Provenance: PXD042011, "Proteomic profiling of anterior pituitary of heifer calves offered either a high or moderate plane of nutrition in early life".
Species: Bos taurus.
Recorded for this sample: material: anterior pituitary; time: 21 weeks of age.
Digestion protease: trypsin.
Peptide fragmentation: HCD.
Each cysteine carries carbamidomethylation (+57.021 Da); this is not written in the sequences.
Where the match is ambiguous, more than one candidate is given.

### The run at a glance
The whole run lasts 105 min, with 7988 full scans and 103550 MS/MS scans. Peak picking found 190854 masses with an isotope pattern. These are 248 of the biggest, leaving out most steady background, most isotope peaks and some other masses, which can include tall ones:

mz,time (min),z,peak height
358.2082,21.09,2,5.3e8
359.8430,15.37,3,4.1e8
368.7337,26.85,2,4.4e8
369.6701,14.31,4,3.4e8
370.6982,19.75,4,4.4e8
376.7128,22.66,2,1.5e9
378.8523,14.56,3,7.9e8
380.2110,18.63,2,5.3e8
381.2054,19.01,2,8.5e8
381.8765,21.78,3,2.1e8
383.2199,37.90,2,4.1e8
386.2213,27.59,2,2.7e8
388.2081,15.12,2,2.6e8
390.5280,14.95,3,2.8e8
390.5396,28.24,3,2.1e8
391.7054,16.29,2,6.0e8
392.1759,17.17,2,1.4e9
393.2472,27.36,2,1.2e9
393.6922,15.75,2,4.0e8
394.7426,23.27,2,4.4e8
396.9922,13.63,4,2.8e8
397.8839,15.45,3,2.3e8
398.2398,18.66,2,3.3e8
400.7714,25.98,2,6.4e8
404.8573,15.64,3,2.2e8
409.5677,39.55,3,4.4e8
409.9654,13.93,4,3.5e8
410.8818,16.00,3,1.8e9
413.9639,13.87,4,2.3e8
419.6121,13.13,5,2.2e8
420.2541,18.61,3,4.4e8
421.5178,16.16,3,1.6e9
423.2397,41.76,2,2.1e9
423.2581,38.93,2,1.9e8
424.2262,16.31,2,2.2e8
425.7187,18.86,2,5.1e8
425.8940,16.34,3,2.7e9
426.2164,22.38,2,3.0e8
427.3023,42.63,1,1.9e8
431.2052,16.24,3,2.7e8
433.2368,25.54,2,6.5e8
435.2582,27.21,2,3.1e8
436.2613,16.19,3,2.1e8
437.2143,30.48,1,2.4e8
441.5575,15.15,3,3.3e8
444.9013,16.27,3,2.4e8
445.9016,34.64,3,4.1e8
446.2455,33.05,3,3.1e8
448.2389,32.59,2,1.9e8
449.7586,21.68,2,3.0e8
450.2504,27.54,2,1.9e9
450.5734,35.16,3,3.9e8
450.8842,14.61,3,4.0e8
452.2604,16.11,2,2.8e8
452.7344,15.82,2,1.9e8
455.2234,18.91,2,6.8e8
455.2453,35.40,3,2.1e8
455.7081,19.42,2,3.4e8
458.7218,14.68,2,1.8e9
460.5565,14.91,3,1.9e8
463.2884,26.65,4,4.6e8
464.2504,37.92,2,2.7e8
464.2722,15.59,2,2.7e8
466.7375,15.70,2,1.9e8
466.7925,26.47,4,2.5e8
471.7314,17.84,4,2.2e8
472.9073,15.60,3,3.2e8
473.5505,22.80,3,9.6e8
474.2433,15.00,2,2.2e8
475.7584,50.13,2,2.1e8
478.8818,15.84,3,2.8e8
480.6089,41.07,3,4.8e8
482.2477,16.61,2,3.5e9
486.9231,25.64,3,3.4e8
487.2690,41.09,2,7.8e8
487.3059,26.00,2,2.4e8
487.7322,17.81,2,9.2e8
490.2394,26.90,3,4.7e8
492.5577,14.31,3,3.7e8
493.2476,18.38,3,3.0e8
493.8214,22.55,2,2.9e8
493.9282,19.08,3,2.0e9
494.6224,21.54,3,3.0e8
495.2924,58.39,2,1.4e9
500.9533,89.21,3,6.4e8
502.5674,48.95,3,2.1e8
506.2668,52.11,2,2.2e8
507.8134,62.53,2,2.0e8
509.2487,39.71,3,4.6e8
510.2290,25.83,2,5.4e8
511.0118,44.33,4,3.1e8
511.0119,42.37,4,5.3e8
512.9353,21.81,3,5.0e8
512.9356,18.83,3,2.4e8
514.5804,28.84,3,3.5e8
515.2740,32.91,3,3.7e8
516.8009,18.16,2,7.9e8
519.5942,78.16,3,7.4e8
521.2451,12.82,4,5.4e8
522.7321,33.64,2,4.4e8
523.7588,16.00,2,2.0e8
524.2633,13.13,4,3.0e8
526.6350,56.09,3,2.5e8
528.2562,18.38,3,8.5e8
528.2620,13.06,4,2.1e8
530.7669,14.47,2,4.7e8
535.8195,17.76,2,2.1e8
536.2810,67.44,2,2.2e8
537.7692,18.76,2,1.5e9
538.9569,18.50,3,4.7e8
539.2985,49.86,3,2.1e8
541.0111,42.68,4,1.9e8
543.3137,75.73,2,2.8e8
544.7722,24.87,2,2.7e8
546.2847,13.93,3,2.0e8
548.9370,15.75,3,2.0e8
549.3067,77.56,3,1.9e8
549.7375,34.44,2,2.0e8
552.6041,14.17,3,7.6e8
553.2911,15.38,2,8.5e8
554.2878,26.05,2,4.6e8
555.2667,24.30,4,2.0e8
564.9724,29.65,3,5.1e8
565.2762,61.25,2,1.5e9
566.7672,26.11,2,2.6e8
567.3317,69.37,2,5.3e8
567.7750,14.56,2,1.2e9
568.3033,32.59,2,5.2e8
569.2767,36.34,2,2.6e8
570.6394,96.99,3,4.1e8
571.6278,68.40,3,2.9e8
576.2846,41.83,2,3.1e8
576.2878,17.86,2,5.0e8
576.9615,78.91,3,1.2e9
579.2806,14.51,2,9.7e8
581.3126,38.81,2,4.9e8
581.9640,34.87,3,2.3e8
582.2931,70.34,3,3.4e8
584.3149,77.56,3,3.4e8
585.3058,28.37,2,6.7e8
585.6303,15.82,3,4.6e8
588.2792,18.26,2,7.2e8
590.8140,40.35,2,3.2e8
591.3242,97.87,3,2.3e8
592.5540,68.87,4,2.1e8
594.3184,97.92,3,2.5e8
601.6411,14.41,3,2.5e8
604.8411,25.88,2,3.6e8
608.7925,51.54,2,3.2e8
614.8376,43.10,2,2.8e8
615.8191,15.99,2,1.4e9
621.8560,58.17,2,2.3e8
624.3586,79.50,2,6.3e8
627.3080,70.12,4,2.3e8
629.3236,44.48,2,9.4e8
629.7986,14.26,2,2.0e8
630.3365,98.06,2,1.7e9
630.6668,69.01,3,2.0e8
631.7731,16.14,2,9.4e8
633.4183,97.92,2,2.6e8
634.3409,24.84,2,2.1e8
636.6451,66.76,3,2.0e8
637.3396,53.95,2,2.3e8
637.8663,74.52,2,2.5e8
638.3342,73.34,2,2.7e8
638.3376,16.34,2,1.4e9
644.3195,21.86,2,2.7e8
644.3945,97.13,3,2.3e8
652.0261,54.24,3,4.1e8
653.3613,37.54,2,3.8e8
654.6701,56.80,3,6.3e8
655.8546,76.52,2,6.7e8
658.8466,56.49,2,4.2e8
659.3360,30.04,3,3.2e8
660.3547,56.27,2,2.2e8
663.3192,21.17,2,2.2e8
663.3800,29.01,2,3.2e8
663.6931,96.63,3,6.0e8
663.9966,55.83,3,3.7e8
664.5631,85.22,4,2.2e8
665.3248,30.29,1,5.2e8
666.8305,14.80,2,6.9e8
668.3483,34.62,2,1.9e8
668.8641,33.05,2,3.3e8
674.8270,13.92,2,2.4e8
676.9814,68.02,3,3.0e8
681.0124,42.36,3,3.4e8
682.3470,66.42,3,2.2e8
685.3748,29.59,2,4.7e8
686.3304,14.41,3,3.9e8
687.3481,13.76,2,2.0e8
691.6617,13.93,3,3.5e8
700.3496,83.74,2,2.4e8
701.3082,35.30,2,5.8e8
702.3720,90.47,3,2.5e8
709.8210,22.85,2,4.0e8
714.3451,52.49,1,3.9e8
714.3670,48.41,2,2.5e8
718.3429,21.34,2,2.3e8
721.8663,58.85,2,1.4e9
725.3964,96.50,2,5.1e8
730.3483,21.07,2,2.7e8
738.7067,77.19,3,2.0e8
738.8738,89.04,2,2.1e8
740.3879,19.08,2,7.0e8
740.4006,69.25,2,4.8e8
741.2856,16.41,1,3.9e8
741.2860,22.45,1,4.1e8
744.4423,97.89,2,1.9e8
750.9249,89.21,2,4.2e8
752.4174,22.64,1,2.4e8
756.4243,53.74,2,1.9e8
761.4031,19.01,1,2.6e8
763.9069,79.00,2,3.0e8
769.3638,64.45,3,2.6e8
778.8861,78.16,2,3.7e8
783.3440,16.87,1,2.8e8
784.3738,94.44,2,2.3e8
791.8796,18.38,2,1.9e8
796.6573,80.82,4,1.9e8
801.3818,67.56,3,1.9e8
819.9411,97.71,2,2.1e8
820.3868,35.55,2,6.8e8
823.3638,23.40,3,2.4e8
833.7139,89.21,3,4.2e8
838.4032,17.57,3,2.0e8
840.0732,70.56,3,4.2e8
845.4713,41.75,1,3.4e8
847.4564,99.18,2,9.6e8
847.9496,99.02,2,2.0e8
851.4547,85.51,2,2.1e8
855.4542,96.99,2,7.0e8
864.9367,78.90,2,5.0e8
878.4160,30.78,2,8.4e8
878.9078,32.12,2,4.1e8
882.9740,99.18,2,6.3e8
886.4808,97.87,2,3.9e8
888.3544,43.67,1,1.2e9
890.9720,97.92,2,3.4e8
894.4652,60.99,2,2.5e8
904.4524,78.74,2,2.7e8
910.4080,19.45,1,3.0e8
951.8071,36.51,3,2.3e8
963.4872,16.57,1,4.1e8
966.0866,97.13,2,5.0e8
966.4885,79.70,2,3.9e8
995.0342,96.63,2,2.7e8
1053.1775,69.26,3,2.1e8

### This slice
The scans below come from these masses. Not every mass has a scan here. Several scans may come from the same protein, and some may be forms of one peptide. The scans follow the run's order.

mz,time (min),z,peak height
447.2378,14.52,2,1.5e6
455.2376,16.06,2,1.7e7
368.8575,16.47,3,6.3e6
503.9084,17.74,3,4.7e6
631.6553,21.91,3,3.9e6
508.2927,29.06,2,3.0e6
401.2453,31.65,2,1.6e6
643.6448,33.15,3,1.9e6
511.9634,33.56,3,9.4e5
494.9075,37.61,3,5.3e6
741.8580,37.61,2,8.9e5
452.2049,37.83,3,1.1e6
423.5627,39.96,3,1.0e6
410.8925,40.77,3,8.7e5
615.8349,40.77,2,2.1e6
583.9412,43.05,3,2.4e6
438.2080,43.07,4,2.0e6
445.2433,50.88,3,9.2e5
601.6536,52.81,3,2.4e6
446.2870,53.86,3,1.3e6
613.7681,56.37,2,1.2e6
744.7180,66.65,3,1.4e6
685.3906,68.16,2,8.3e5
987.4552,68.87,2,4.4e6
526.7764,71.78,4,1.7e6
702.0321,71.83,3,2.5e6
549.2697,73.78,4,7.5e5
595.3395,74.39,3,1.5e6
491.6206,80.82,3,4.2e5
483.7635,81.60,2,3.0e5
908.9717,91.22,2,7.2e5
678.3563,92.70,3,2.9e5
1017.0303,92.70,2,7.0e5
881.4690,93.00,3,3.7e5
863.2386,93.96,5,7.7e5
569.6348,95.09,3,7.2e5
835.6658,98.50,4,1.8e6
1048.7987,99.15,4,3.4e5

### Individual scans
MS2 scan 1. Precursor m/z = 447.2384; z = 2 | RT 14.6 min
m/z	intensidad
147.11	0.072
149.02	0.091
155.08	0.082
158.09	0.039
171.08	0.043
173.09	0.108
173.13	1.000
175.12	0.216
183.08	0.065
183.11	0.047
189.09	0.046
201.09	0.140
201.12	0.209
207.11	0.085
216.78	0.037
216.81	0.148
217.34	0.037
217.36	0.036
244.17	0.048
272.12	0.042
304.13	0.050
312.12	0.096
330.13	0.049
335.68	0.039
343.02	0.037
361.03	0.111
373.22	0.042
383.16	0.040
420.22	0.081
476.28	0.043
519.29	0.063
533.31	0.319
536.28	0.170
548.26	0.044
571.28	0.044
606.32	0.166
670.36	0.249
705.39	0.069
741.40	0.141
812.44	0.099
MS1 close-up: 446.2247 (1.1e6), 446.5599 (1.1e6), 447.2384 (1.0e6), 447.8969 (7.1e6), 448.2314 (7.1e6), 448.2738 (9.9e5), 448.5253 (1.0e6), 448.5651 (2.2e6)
Explained peaks:
y1+	175.12
y4+	420.22
y5+	519.29
y6+	606.32
y7+	705.39
b2+	189.09
y1-NH3+	158.09
b2-H2O+	171.08
Best match: STVSVSASR
Conf.: 0.99

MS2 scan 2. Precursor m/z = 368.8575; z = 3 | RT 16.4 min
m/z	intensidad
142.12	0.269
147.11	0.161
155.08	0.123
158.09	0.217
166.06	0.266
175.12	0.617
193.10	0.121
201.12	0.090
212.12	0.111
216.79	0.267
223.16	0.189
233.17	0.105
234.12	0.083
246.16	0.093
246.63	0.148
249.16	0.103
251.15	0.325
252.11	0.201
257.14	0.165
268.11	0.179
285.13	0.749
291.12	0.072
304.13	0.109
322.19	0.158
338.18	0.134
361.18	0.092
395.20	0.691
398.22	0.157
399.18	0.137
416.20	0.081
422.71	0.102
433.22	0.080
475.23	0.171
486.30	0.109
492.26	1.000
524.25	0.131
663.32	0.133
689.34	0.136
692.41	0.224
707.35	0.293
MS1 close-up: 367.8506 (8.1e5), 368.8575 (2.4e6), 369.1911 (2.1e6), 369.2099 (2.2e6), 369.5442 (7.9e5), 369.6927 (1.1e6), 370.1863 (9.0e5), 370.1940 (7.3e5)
Explained peaks:
y1+	175.12
y2+	338.18
y3+	395.20
y4+	492.26
y4++	246.63
y6+	707.35
y7++	422.71
b3+	398.22
y1-NH3+	158.09
y4-NH3+	475.23
y6-H2O+	689.34
a2+	233.17
int. PG	155.08
int. HN	252.11
int. FH-CO	257.14
int. FH	285.13
int. FHN	399.18
Best match: LFHNTPGYR
Conf.: 0.99

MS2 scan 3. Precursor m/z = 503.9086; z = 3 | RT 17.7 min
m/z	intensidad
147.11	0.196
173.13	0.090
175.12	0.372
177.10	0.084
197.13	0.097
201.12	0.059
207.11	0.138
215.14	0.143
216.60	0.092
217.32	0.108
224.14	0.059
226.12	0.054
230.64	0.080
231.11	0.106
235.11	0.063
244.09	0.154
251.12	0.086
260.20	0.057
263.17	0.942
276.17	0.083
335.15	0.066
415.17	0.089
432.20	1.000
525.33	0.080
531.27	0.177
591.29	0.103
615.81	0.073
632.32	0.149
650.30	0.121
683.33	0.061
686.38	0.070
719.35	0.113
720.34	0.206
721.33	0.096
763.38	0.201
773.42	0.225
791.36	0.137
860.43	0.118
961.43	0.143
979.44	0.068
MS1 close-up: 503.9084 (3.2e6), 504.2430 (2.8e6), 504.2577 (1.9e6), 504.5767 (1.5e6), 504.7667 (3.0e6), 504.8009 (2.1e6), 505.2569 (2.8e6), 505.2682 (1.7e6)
Explained peaks:
y1+	175.12
y2+	335.15
y3+	432.20
y3++	216.60
y4+	531.27
y5+	632.32
y6+	719.35
b5+	591.29
b6+	720.34
b7+	791.36
b9+	979.44
y3-NH3+	415.17
b9-H2O+	961.43
int. TV-CO	173.13
int. VP	197.13
int. TV	201.12
Best match: TGRFEEASTVPCR
Conf.: 0.99

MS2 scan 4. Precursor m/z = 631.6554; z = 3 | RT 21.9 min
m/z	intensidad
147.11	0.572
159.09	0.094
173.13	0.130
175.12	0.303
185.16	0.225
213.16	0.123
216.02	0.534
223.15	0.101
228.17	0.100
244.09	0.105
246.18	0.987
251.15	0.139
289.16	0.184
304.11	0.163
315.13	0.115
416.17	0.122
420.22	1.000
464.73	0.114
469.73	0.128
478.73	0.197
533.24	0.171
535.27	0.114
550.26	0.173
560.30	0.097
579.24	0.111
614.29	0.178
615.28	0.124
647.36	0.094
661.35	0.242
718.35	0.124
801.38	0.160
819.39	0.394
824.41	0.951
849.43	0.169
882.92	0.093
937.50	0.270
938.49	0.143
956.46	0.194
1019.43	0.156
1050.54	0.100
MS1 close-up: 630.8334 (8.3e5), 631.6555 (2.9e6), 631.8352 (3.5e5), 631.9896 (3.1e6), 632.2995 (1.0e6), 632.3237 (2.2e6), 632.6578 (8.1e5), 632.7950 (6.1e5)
Explained peaks:
y1+	147.11
y2+	246.18
y5+	560.30
y6+	661.35
y7+	824.41
y8+	937.50
y16++	882.92
b5+	550.26
b7+	718.35
b8+	819.39
b9+	956.46
b9++	478.73
b10++	535.27
y2-H2O+	228.17
b5-NH3+	533.24
b8-H2O+	801.38
b9-H2O++	469.73
int. HI-CO	223.15
int. QD	244.09
int. HI	251.15
int. AQD	315.13
int. TAQD	416.17
Best match: KGSYNPATHIYTAQDVK
Conf.: 0.99

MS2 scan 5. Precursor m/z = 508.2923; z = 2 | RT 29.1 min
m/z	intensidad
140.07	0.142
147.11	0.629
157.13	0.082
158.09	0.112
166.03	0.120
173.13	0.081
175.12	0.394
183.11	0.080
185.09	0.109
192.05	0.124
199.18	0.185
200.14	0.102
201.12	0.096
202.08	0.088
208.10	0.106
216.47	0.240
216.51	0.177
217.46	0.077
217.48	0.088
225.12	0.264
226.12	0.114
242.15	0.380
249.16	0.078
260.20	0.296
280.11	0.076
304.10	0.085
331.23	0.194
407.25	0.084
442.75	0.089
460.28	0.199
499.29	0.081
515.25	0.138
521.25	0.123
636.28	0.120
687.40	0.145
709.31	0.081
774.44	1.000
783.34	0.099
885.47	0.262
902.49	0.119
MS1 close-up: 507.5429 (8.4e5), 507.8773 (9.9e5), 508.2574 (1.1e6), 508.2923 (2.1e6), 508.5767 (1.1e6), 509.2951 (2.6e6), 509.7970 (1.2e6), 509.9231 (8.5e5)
Explained peaks:
y1+	147.11
y2+	260.20
y3+	331.23
y4+	460.28
y6+	687.40
y7+	774.44
y8+	902.49
b2+	242.15
y8-NH3+	885.47
y8-H2O++	442.75
b2-NH3+	225.12
precursor-H2O++	499.29
int. SN	202.08
Best match: LQSNIEALK
Conf.: 0.99

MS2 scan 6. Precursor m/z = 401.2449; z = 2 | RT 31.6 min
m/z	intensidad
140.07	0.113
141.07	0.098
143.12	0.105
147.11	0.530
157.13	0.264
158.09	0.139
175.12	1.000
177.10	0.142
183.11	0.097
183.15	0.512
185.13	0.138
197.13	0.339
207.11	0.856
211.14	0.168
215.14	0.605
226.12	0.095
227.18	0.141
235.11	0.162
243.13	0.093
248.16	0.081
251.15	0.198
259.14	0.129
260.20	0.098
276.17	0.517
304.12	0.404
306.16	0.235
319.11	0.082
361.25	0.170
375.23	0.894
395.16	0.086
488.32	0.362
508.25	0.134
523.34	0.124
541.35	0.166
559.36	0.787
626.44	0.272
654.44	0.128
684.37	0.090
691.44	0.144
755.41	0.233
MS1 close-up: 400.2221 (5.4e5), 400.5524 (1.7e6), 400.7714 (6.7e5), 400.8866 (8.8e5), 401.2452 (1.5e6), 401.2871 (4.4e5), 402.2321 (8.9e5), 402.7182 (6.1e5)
Explained peaks:
y1+	175.12
y2+	276.17
y3+	375.23
y4+	488.32
y5+	559.36
b2+	243.13
y1-NH3+	158.09
y2-NH3+	259.14
y5-H2O+	541.35
a2+	215.14
int. LA-CO	157.13
int. LA	185.13
Best match: ELALVTR
Conf.: 0.99

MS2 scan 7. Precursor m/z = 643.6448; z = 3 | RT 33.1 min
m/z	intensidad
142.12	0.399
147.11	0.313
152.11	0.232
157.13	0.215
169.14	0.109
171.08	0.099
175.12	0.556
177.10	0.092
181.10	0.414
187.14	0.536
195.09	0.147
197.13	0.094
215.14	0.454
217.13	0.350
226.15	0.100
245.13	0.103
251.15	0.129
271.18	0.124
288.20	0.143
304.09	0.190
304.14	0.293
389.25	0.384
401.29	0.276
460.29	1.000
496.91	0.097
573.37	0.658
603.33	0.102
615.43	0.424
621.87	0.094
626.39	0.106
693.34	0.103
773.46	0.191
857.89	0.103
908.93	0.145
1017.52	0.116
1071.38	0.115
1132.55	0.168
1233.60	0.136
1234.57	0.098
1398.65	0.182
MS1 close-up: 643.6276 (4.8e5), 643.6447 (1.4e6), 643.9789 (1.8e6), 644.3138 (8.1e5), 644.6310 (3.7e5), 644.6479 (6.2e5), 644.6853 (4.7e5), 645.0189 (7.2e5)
Explained peaks:
y1+	175.12
y2+	288.20
y3+	389.25
y4+	460.29
y5+	573.37
y7+	773.46
y9+	1017.52
y10+	1132.55
y11+	1233.60
y15++	857.89
b2+	215.14
y2-NH3+	271.18
b2-H2O+	197.13
a2+	187.14
Best match: LTSEQHTDDEEALATIR
Conf.: 0.99

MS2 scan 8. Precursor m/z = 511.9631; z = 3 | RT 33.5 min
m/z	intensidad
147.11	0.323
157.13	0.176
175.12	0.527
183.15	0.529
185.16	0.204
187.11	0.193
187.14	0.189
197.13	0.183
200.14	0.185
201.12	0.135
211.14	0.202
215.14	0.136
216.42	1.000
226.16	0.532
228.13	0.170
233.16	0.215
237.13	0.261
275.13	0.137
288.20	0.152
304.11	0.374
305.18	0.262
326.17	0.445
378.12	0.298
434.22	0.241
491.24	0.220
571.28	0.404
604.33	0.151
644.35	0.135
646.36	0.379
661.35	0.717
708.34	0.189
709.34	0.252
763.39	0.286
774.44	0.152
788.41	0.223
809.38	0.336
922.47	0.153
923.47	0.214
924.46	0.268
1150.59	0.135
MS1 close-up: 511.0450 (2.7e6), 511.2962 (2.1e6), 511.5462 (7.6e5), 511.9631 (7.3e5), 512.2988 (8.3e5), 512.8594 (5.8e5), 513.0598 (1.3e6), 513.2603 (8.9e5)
Explained peaks:
y1+	147.11
y3+	305.18
y5+	491.24
y6+	604.33
y7+	661.35
y8+	774.44
y2-NH3+	187.11
Best match: HKAPIVNIGIADTGK
Conf.: 0.90

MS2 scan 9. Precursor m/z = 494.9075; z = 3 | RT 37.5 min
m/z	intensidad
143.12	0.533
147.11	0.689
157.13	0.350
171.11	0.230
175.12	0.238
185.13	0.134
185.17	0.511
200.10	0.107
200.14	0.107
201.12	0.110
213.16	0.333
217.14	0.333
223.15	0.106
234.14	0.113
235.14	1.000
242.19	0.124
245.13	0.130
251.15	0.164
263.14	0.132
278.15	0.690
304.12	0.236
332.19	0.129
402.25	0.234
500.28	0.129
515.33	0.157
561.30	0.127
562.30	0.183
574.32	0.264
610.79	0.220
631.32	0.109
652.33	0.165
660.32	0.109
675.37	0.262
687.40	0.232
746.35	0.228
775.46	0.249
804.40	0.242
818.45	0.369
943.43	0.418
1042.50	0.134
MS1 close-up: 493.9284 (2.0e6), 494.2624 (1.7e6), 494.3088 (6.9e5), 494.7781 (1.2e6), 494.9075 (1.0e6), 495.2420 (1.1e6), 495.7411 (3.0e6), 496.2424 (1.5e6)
Explained peaks:
y1+	147.11
y2+	278.15
y10++	610.79
y11++	660.32
b2+	263.14
b2-H2O+	245.13
a2+	235.14
Best match: YVNLREPSMDMK
Conf.: 0.90

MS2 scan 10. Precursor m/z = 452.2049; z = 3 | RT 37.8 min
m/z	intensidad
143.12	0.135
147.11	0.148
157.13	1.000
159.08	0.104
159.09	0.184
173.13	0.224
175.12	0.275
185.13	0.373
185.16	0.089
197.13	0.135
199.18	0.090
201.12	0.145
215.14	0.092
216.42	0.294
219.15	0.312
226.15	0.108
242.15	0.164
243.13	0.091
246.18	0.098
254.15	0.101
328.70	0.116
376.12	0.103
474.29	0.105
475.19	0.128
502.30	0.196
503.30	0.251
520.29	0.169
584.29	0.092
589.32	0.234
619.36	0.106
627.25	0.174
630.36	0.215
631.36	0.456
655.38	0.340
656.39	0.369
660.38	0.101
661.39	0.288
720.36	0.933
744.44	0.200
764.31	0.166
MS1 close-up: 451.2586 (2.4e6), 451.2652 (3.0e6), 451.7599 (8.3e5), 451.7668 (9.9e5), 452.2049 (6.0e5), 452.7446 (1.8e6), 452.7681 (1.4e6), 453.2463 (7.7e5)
Explained peaks:
y1+	175.12
y4+	627.25
y5+	764.31
immonium W	159.09
Best match: YGLAWHEYCR
Conf.: 0.90

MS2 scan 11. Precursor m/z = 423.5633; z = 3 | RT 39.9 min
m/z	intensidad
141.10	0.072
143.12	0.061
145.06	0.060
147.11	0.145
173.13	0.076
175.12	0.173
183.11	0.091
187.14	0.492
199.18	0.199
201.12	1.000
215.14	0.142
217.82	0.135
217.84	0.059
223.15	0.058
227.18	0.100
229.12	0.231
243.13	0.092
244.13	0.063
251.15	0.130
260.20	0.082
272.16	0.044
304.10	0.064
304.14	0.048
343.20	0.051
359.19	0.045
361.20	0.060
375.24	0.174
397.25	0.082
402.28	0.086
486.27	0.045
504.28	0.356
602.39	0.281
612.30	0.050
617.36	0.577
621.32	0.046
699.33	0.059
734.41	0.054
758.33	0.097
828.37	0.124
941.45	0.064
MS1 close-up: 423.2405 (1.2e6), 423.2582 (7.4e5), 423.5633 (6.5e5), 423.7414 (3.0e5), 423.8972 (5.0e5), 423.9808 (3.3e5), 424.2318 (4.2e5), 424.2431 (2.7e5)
Explained peaks:
y1+	175.12
y2+	361.20
y4+	612.30
y5+	699.33
y6+	828.37
y7+	941.45
b2+	215.14
a2+	187.14
Best match: TLILESHNWR
Conf.: 0.99

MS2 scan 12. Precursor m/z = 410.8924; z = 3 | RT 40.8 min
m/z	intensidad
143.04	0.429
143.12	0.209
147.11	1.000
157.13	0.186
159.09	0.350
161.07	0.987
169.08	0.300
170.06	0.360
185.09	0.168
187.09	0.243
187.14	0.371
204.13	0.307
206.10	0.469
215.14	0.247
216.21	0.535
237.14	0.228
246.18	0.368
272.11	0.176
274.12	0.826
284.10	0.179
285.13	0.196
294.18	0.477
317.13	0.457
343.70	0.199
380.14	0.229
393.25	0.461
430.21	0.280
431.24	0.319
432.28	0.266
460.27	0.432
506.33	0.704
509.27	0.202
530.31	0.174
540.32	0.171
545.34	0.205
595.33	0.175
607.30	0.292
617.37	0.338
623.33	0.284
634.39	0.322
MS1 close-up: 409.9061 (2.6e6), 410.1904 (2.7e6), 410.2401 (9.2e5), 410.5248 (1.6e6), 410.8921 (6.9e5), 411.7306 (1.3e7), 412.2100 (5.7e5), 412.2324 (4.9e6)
Explained peaks:
y1+	147.11
y2+	294.18
y4+	509.27
b4+	460.27
b5+	623.33
a5+	595.33
Best match: RVGFYVNTFK
Conf.: 0.99

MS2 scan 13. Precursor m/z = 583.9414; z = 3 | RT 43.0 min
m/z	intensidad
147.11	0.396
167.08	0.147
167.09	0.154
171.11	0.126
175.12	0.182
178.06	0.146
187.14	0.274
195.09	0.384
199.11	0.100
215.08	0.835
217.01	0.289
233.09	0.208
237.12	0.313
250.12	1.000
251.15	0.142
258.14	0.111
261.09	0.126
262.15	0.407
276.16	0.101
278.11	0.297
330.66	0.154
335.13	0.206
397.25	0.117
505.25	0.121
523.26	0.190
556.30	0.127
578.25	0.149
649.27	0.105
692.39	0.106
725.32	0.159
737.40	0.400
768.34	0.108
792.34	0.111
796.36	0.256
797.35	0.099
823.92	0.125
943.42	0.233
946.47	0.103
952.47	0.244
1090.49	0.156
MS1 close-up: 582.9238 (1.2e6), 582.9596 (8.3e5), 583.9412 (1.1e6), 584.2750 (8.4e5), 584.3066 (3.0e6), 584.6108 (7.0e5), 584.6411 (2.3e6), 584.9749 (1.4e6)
Explained peaks:
y1+	175.12
y2+	262.15
y5+	578.25
y6+	725.32
y7+	796.36
y8+	943.42
y9+	1090.49
b2+	195.09
b6+	523.26
b7++	330.66
b6-H2O+	505.25
a2+	167.09
Best match: GHSAAVHFFAFSNDSR
Conf.: 0.99

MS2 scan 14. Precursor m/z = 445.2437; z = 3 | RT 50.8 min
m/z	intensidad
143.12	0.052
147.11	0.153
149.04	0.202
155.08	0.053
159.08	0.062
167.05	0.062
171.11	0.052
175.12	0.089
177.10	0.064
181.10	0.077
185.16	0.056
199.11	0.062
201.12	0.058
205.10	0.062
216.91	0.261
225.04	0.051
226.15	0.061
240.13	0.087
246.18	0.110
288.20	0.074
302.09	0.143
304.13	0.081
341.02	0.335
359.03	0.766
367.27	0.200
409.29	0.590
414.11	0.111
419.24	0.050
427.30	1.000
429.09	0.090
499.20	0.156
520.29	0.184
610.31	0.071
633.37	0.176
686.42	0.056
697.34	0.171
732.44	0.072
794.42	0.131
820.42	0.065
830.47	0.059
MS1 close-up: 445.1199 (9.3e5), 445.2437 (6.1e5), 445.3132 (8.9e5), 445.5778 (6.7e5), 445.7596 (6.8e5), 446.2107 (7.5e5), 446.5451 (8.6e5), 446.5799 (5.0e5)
Explained peaks:
y1+	147.11
y2+	246.18
y7+	830.47
b2+	159.08
Best match: SAPTFPKPFDVK
Conf.: 0.50
Lower-ranked matches: other [0.50]

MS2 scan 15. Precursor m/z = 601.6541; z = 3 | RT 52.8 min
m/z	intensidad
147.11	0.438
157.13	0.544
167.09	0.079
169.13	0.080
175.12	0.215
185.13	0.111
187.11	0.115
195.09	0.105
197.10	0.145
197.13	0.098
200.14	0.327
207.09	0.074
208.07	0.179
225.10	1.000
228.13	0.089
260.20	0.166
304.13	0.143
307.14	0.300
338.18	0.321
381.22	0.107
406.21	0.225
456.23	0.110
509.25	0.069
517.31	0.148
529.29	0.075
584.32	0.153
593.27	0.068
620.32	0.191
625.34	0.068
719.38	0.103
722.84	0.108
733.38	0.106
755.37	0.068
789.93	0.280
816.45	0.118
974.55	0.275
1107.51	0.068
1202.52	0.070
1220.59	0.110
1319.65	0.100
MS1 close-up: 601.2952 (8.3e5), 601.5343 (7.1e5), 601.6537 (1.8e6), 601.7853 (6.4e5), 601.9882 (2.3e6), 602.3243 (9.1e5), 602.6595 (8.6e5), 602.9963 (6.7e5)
Explained peaks:
y1+	147.11
y2+	260.20
y12++	733.38
y13++	789.93
b2+	225.10
b3+	338.18
b12++	722.84
b2-H2O+	207.09
a2+	197.10
Best match: SHLMYAVREEVEVLK
Conf.: 0.85
Lower-ranked matches: other [0.15]

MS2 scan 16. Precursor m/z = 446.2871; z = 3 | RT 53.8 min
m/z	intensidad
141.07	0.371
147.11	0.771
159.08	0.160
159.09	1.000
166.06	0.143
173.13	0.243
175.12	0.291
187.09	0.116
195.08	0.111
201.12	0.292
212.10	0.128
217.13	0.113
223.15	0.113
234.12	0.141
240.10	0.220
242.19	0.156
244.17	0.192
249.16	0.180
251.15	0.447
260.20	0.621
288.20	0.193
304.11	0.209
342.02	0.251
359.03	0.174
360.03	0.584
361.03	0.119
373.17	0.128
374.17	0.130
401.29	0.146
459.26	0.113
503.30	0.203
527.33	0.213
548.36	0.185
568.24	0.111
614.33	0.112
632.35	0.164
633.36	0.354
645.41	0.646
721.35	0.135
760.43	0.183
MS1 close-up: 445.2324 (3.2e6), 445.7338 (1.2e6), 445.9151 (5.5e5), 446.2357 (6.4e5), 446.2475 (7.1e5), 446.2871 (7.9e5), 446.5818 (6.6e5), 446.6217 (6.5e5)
Explained peaks:
y1+	175.12
y2+	288.20
y3+	401.29
y4+	548.36
y5+	645.41
b2+	251.15
b4-H2O++	217.13
a2+	223.15
Best match: LHTVLKPFLLR
Conf.: 0.99

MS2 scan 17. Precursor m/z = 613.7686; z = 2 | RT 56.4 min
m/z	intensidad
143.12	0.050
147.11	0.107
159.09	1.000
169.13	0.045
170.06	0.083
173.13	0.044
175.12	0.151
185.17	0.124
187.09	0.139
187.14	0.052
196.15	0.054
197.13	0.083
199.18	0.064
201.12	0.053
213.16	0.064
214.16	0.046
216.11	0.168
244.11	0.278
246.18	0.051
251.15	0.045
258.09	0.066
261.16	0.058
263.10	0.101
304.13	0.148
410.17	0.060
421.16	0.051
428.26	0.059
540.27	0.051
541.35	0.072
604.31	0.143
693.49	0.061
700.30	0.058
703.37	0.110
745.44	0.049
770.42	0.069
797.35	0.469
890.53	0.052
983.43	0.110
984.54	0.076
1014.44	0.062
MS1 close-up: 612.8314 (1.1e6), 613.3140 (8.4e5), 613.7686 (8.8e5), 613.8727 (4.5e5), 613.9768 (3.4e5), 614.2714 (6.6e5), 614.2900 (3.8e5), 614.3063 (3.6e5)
Explained peaks:
y1+	147.11
y4+	540.27
y5+	700.30
y6+	797.35
y7+	983.43
b2+	244.11
a2+	216.11
int. PC	258.09
int. PCY	421.16
immonium W	159.09
Best match: GWWPCYTEK
Conf.: 0.99

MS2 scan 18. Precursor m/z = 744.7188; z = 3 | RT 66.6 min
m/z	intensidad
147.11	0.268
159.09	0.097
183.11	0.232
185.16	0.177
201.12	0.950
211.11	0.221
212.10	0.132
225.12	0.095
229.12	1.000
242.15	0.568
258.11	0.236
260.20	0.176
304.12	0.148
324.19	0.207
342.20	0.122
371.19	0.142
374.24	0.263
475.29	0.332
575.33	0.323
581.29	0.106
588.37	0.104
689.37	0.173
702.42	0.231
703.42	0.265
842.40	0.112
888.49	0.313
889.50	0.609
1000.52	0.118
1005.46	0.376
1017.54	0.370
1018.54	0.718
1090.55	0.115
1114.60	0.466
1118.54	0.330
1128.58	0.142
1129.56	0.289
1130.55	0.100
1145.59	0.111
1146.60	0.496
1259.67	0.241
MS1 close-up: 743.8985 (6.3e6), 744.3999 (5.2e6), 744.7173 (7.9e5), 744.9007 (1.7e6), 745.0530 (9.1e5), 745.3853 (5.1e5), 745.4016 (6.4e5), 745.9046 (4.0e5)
Explained peaks:
y5+	575.33
y6+	689.37
y9+	1017.54
y10+	1114.60
b3+	342.20
b7+	842.40
b8+	1005.46
b9+	1118.54
y9-NH3+	1000.52
b3-H2O+	324.19
a2+	185.16
a9+	1090.55
Best match: VIEDRDNYIPNTLNPVFGR
Conf.: 0.85
Lower-ranked matches: other [0.15]
Looks chimeric with: EVIQEWNLTNIK, 2+, precursor 743.90. Ions: y1+ 147.11, b2+ 229.12, y2+ 260.20, y3+ 374.24, y4+ 475.29, y5+ 588.37, y6+ 702.42, y7+ 888.49

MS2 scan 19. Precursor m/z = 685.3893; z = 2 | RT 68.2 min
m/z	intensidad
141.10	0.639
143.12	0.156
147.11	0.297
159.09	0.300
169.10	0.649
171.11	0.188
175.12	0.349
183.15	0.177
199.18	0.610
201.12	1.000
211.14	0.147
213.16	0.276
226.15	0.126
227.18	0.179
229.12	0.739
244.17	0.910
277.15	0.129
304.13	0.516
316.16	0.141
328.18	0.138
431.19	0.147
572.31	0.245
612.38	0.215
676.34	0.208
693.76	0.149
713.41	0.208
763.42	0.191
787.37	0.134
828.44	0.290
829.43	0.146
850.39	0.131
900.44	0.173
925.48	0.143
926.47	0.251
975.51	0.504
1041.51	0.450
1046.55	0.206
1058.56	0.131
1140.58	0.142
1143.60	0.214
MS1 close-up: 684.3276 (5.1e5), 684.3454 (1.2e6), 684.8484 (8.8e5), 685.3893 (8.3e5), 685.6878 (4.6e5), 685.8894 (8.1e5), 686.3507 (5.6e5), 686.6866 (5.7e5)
Explained peaks:
y1+	147.11
y2+	244.17
y6+	612.38
y7+	713.41
y8+	828.44
y9+	975.51
y10+	1046.55
y11+	1143.60
y11++	572.31
b2+	227.18
y2-H2O+	226.15
a2+	199.18
int. PAF	316.16
int. PAFD	431.19
Best match: LLPAFDTPTGIPK
Conf.: 0.99

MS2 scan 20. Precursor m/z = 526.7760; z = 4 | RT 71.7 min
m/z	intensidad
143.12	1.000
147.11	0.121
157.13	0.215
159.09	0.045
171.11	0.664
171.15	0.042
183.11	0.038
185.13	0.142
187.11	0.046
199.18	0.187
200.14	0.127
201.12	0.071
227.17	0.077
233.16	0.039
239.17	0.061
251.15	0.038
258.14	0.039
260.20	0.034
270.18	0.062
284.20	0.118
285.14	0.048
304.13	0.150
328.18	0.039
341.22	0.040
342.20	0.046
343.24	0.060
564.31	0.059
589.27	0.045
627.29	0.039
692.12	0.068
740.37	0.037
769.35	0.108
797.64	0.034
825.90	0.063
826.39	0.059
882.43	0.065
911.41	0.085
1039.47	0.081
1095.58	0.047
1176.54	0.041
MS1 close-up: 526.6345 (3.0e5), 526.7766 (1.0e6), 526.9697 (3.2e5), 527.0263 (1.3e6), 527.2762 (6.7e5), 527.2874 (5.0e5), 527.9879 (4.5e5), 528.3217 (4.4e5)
Explained peaks:
y1+	147.11
y8+	911.41
y9+	1039.47
y10+	1176.54
y13++	769.35
y14++	825.90
y15++	882.43
b2+	171.11
b3+	270.18
b4+	341.22
a2+	143.12
int. AL-CO	157.13
int. AL	185.13
int. LI-CO	199.18
int. LI	227.17
int. VAL	284.20
int. FH	285.14
int. IDV	328.18
int. LID	342.20
Best match: AVVALIDVFHQYSGREGDK
Conf.: 0.99

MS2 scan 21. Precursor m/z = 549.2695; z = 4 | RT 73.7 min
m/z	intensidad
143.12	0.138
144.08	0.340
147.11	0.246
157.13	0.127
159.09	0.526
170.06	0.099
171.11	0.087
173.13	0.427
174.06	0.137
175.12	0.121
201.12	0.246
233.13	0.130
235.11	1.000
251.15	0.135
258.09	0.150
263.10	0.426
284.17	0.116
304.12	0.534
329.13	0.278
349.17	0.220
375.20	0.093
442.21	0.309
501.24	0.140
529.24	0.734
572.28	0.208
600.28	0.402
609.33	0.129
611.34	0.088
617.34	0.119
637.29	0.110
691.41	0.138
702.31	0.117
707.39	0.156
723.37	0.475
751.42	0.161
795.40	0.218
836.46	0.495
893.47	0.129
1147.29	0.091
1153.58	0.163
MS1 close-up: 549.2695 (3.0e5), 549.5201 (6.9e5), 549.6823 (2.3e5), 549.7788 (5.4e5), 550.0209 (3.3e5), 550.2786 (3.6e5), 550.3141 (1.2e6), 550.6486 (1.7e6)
Explained peaks:
y1+	147.11
y2+	284.17
y5+	707.39
y6+	893.47
y8+	1153.58
b5+	529.24
b6+	600.28
b7++	349.17
a5+	501.24
a6+	572.28
int. APC	329.13
int. PCAL	442.21
immonium W	159.09
Best match: RADGEAPCALPYWYFLHK
Conf.: 0.90

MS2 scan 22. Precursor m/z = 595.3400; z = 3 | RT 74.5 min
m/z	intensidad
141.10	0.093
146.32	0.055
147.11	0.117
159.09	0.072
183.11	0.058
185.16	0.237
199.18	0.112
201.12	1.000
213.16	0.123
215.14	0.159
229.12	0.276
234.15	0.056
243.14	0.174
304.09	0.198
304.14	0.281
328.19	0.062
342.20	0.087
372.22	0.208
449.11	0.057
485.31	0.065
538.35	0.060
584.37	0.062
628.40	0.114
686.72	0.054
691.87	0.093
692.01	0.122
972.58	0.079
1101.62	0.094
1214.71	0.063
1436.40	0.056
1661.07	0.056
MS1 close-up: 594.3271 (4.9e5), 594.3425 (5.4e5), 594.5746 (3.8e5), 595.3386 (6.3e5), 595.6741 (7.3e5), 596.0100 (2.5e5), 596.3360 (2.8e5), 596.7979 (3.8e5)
Explained peaks:
y1+	147.11
y2+	234.15
y6+	628.40
y9+	972.58
y10+	1101.62
y11+	1214.71
b2+	229.12
b3+	328.19
a2+	201.12
int. IV-CO	185.16
int. IV	213.16
int. IE-CO	215.14
int. IE	243.14
int. VIE	342.20
Best match: DIVIEIEDTKPLLASK
Conf.: 0.99

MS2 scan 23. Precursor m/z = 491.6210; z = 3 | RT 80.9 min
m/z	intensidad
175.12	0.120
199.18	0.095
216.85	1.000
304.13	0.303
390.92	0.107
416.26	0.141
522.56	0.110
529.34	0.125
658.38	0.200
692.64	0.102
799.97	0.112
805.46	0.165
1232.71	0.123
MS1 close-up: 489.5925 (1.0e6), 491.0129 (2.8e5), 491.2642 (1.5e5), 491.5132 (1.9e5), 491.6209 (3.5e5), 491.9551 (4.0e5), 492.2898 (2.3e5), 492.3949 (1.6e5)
Explained peaks:
y1+	175.12
y3+	416.26
y4+	529.34
y5+	658.38
y6+	805.46
Best match: EKPSLIFEILQR
Conf.: 0.90

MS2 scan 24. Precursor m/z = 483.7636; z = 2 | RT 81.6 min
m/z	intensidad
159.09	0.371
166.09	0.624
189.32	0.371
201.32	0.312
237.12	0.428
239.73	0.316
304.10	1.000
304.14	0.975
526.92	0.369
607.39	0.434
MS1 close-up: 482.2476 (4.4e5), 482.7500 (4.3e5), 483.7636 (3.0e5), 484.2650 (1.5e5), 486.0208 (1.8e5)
Explained peaks: nothing assigned
Best match: unknown

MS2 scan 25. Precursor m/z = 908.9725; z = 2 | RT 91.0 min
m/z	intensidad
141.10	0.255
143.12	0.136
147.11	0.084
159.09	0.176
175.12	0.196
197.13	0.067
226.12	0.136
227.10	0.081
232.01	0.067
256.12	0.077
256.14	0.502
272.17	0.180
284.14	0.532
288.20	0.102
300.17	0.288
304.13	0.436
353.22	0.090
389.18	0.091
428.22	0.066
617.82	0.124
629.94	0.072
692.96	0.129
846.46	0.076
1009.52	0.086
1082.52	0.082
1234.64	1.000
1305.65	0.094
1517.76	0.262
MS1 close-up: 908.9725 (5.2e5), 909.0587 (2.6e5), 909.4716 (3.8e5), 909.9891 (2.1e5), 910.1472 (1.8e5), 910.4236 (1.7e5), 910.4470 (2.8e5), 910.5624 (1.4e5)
Explained peaks:
y1+	175.12
y2+	288.20
y7+	846.46
y8+	1009.52
y10+	1234.64
y10++	617.82
y12+	1517.76
b2+	300.17
a2+	272.17
int. PQ	226.12
int. WP-CO	256.14
int. WP	284.14
int. PQY	389.18
immonium W	159.09
Best match: LWPWPQYIQTSELR
Conf.: 0.90

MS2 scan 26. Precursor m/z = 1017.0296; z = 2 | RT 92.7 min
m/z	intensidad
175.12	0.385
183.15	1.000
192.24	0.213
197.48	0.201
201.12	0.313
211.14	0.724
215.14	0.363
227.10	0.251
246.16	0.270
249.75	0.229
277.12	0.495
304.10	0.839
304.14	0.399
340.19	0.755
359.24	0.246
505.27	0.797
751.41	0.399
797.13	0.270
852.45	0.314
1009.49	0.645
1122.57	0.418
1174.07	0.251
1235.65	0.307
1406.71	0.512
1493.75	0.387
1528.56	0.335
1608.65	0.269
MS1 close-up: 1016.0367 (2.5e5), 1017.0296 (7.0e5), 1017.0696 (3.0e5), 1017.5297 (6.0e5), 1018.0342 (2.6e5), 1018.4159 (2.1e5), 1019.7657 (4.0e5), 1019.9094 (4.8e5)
Explained peaks:
y1+	175.12
y2+	246.16
y3+	359.24
y6+	751.41
y8+	1009.49
y9+	1122.57
y10+	1235.65
y12+	1406.71
y13+	1493.75
y15++	852.45
b2+	201.12
int. EPL	340.19
Best match: LSEPLSGNLLEEYTQLAR
Conf.: 0.99

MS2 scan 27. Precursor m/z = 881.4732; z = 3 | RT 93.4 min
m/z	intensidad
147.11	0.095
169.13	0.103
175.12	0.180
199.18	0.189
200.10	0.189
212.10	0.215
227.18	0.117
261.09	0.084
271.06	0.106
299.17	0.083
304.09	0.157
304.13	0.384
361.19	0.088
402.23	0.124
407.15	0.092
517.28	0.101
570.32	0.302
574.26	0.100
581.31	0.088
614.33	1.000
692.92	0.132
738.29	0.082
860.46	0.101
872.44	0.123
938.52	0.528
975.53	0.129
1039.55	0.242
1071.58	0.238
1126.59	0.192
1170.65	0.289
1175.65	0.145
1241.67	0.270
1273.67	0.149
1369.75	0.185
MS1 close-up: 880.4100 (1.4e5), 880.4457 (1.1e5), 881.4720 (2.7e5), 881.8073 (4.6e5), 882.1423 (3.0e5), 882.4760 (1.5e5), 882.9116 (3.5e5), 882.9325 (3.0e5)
Explained peaks:
y1+	147.11
y4+	517.28
y5+	614.33
y8+	938.52
y9+	1039.55
y10+	1126.59
y11+	1273.67
b2+	227.18
b9+	1071.58
b10+	1170.65
b11+	1241.67
b12+	1369.75
a2+	199.18
int. AQ	200.10
int. PN	212.10
int. VAQ	299.17
Best match: LLTIDRDLMVAQFSTPNLPPCLK
Conf.: 0.99

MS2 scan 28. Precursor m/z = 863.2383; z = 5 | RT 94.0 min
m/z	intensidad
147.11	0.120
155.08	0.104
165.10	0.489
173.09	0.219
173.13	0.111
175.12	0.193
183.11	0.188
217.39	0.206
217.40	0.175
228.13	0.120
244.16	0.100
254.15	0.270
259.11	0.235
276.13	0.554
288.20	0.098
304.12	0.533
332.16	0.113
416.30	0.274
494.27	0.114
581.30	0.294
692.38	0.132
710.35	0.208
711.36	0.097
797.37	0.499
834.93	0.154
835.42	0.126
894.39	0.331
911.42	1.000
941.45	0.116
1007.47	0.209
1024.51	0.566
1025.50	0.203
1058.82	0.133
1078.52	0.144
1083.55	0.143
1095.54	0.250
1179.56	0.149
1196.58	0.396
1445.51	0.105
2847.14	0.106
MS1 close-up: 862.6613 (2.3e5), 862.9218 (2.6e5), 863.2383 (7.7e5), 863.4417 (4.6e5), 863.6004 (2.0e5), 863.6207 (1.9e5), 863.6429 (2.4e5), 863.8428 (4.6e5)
Explained peaks:
y1+	175.12
y4+	494.27
y5+	581.30
y6+	710.35
y7+	797.37
y8+	911.42
y9+	1024.51
y10+	1095.54
y11+	1196.58
b15++	834.93
y8-NH3+	894.39
y9-NH3+	1007.47
y10-NH3+	1078.52
y11-NH3+	1179.56
int. TA-H2O	155.08
int. TA	173.09
int. NL	228.13
Best match: RAALPSHVVTM[Oxidation]LDNFPTNLHPMSQLSAAVTALNSESTFAR as its M+1 isotope
Conf.: 0.65
Lower-ranked matches: RAALP[Oxidation]SHVVTMLDNFPTNLHPMSQLSAAVTALNSESTFAR as its M+1 isotope [0.15]; other [0.20]
The site of the modification is ambiguous.

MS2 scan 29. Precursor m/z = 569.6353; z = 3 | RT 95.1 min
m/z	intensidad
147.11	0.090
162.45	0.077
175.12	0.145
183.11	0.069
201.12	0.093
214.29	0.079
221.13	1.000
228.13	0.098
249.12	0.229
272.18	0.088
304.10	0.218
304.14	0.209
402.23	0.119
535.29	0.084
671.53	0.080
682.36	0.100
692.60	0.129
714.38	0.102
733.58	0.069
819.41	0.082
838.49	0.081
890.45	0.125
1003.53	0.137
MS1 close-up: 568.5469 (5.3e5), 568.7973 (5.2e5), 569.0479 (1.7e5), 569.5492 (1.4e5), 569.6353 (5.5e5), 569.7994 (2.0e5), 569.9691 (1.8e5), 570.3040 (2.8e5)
Explained peaks:
y1+	147.11
y4+	535.29
y5+	682.36
y6+	819.41
y7+	890.45
y8+	1003.53
b2+	249.12
a2+	221.13
int. NI	228.13
Best match: TFEVNILAHFWTTK
Conf.: 0.99

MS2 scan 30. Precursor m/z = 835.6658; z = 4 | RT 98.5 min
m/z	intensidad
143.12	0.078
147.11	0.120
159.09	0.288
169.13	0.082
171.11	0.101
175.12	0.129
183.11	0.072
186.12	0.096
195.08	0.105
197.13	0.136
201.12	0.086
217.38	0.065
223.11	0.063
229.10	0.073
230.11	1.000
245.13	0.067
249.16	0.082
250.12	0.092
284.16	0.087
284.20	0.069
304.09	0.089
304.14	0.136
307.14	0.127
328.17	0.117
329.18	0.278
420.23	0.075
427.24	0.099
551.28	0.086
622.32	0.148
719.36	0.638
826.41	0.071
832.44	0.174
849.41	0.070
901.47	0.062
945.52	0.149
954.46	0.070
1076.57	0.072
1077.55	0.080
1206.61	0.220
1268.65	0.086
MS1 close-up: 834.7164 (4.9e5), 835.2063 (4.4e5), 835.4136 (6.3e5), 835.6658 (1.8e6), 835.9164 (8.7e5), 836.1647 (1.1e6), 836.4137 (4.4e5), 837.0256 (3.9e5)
Explained peaks:
y1+	147.11
y2+	307.14
y3+	420.23
y6+	719.36
y7+	832.44
y8+	945.52
y9+	1076.57
b2+	230.11
b3+	329.18
int. VP-CO	169.13
int. VT-H2O	183.11
int. VP	197.13
int. VT	201.12
int. PM	229.10
int. VPM	328.17
int. VPMV	427.24
immonium W	159.09
Best match: TQVPMVVMPHGGPHSSFVTSWMLLPAMLCK as its M+1 isotope
Conf.: 0.90

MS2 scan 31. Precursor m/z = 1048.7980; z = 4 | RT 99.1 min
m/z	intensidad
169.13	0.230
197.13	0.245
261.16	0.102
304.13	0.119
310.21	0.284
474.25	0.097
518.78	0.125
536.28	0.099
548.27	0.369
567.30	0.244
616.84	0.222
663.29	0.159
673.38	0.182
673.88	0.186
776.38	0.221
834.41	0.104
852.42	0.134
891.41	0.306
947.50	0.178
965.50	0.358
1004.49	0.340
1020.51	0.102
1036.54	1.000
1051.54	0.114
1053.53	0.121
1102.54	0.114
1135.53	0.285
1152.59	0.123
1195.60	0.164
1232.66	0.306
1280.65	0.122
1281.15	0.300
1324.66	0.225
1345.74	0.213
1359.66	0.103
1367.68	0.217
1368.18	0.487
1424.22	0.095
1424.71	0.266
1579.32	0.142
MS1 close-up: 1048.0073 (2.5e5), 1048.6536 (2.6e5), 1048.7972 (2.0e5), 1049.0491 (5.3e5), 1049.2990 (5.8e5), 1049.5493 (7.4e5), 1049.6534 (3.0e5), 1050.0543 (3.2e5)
Explained peaks:
y2+	261.16
y5+	548.27
y6+	663.29
y7+	776.38
y8+	891.41
y9+	1004.49
y10+	1135.53
y19++	1102.54
y21++	1195.60
y23++	1280.65
y25++	1367.68
y26++	1424.22
b5+	536.28
b8+	852.42
b9+	965.50
b10+	1036.54
b10++	518.78
b11++	567.30
b12+	1232.66
b12++	616.84
b13+	1345.74
b13++	673.38
b8-H2O+	834.41
b9-H2O+	947.50
b9-H2O++	474.25
int. PV-CO	169.13
int. PV	197.13
int. PVL	310.21
b13++ isotope	673.88
y23++ isotope	1281.15
y25++ isotope	1368.18
y26++ isotope	1424.71
Best match: AVDHINTTIAPVLISSGLSVVEQEKLDNLMLDLDGTENK
Conf.: 0.90

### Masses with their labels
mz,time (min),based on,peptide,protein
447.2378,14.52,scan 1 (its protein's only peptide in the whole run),STVSVSASR,HMGN3 (rests on one peptide)
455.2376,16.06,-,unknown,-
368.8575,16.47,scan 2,LFHNTPGYR,TBL2
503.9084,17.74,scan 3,TGRFEEASTVPCR,TBL2
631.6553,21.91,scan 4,KGSYNPATHIYTAQDVK,HEXA
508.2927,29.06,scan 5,LQSNIEALK,MYOF
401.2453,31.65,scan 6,ELALVTR,HEXA
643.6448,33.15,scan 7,LTSEQHTDDEEALATIR,ATXN10
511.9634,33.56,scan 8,HKAPIVNIGIADTGK,TBL2
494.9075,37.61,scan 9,YVNLREPSMDMK,NDUFS8
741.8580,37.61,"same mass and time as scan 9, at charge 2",YVNLREPSMDMK,NDUFS8
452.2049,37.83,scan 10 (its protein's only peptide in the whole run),YGLAWHEYCR,TM7SF2 (rests on one peptide)
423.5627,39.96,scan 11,TLILESHNWR,FUT8
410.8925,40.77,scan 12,RVGFYVNTFK,AMPH
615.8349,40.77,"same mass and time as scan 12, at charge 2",RVGFYVNTFK,AMPH
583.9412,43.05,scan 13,GHSAAVHFFAFSNDSR,TBL2
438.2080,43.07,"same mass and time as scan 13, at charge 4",GHSAAVHFFAFSNDSR,TBL2
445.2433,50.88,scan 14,SAPTFPKPFDVK (only a guess),"ADPRH, if the peptide is right"
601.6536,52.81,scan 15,SHLMYAVREEVEVLK,TSC22D1
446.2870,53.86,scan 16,LHTVLKPFLLR,SMARCA1
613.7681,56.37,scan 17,GWWPCYTEK,MYOF
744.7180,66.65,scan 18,VIEDRDNYIPNTLNPVFGR,MYOF
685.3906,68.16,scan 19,LLPAFDTPTGIPK,MAN1C1
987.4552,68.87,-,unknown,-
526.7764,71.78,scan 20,AVVALIDVFHQYSGREGDK,S100B
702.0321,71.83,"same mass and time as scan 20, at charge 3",AVVALIDVFHQYSGREGDK,S100B
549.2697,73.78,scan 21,RADGEAPCALPYWYFLHK,eef1d
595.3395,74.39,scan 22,DIVIEIEDTKPLLASK,MYOF
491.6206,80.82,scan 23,EKPSLIFEILQR,RPAP3
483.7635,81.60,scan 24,unknown,-
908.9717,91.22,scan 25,LWPWPQYIQTSELR,HEXA
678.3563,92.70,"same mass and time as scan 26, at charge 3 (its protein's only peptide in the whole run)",LSEPLSGNLLEEYTQLAR,NIT1 (rests on one peptide)
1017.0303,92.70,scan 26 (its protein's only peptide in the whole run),LSEPLSGNLLEEYTQLAR,NIT1 (rests on one peptide)
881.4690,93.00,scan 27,LLTIDRDLMVAQFSTPNLPPCLK,APEH
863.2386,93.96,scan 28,RAALPSHVVTM[Oxidation]LDNFPTNLHPMSQLSAAVTALNSESTFAR as its M+1 isotope (uncertain),"CS, if the peptide is right"
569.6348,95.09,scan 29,TFEVNILAHFWTTK,HSD17B11
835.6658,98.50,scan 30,TQVPMVVMPHGGPHSSFVTSWMLLPAMLCK as its M+1 isotope,APEH
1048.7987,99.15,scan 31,AVDHINTTIAPVLISSGLSVVEQEKLDNLMLDLDGTENK,ENO2

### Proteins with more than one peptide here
- Scans 2, 3, 8 and 13: 4 peptides of Transducin beta-like protein 2 (TBL2, Q0P5H6). These scans cover residues 187-201, 277-292, 323-335 and 397-405 of its 446 residues.
- Scans 4, 6 and 25: 3 peptides of Beta-hexosaminidase subunit alpha (HEXA, Q0V8R6). These scans cover residues 23-36, 224-240 and 403-409 of its 529 residues.
- Scans 5, 17, 18 and 22: 4 peptides of Myoferlin (MYOF, F1N3I4). These scans cover residues 666-674, 1412-1427, 1567-1585 and 1932-1940 of its 2045 residues.
- Scans 27 and 30: 2 peptides of Acylamino-acid-releasing enzyme (APEH, P80227). These scans cover residues 410-432 and 496-525 of its 730 residues.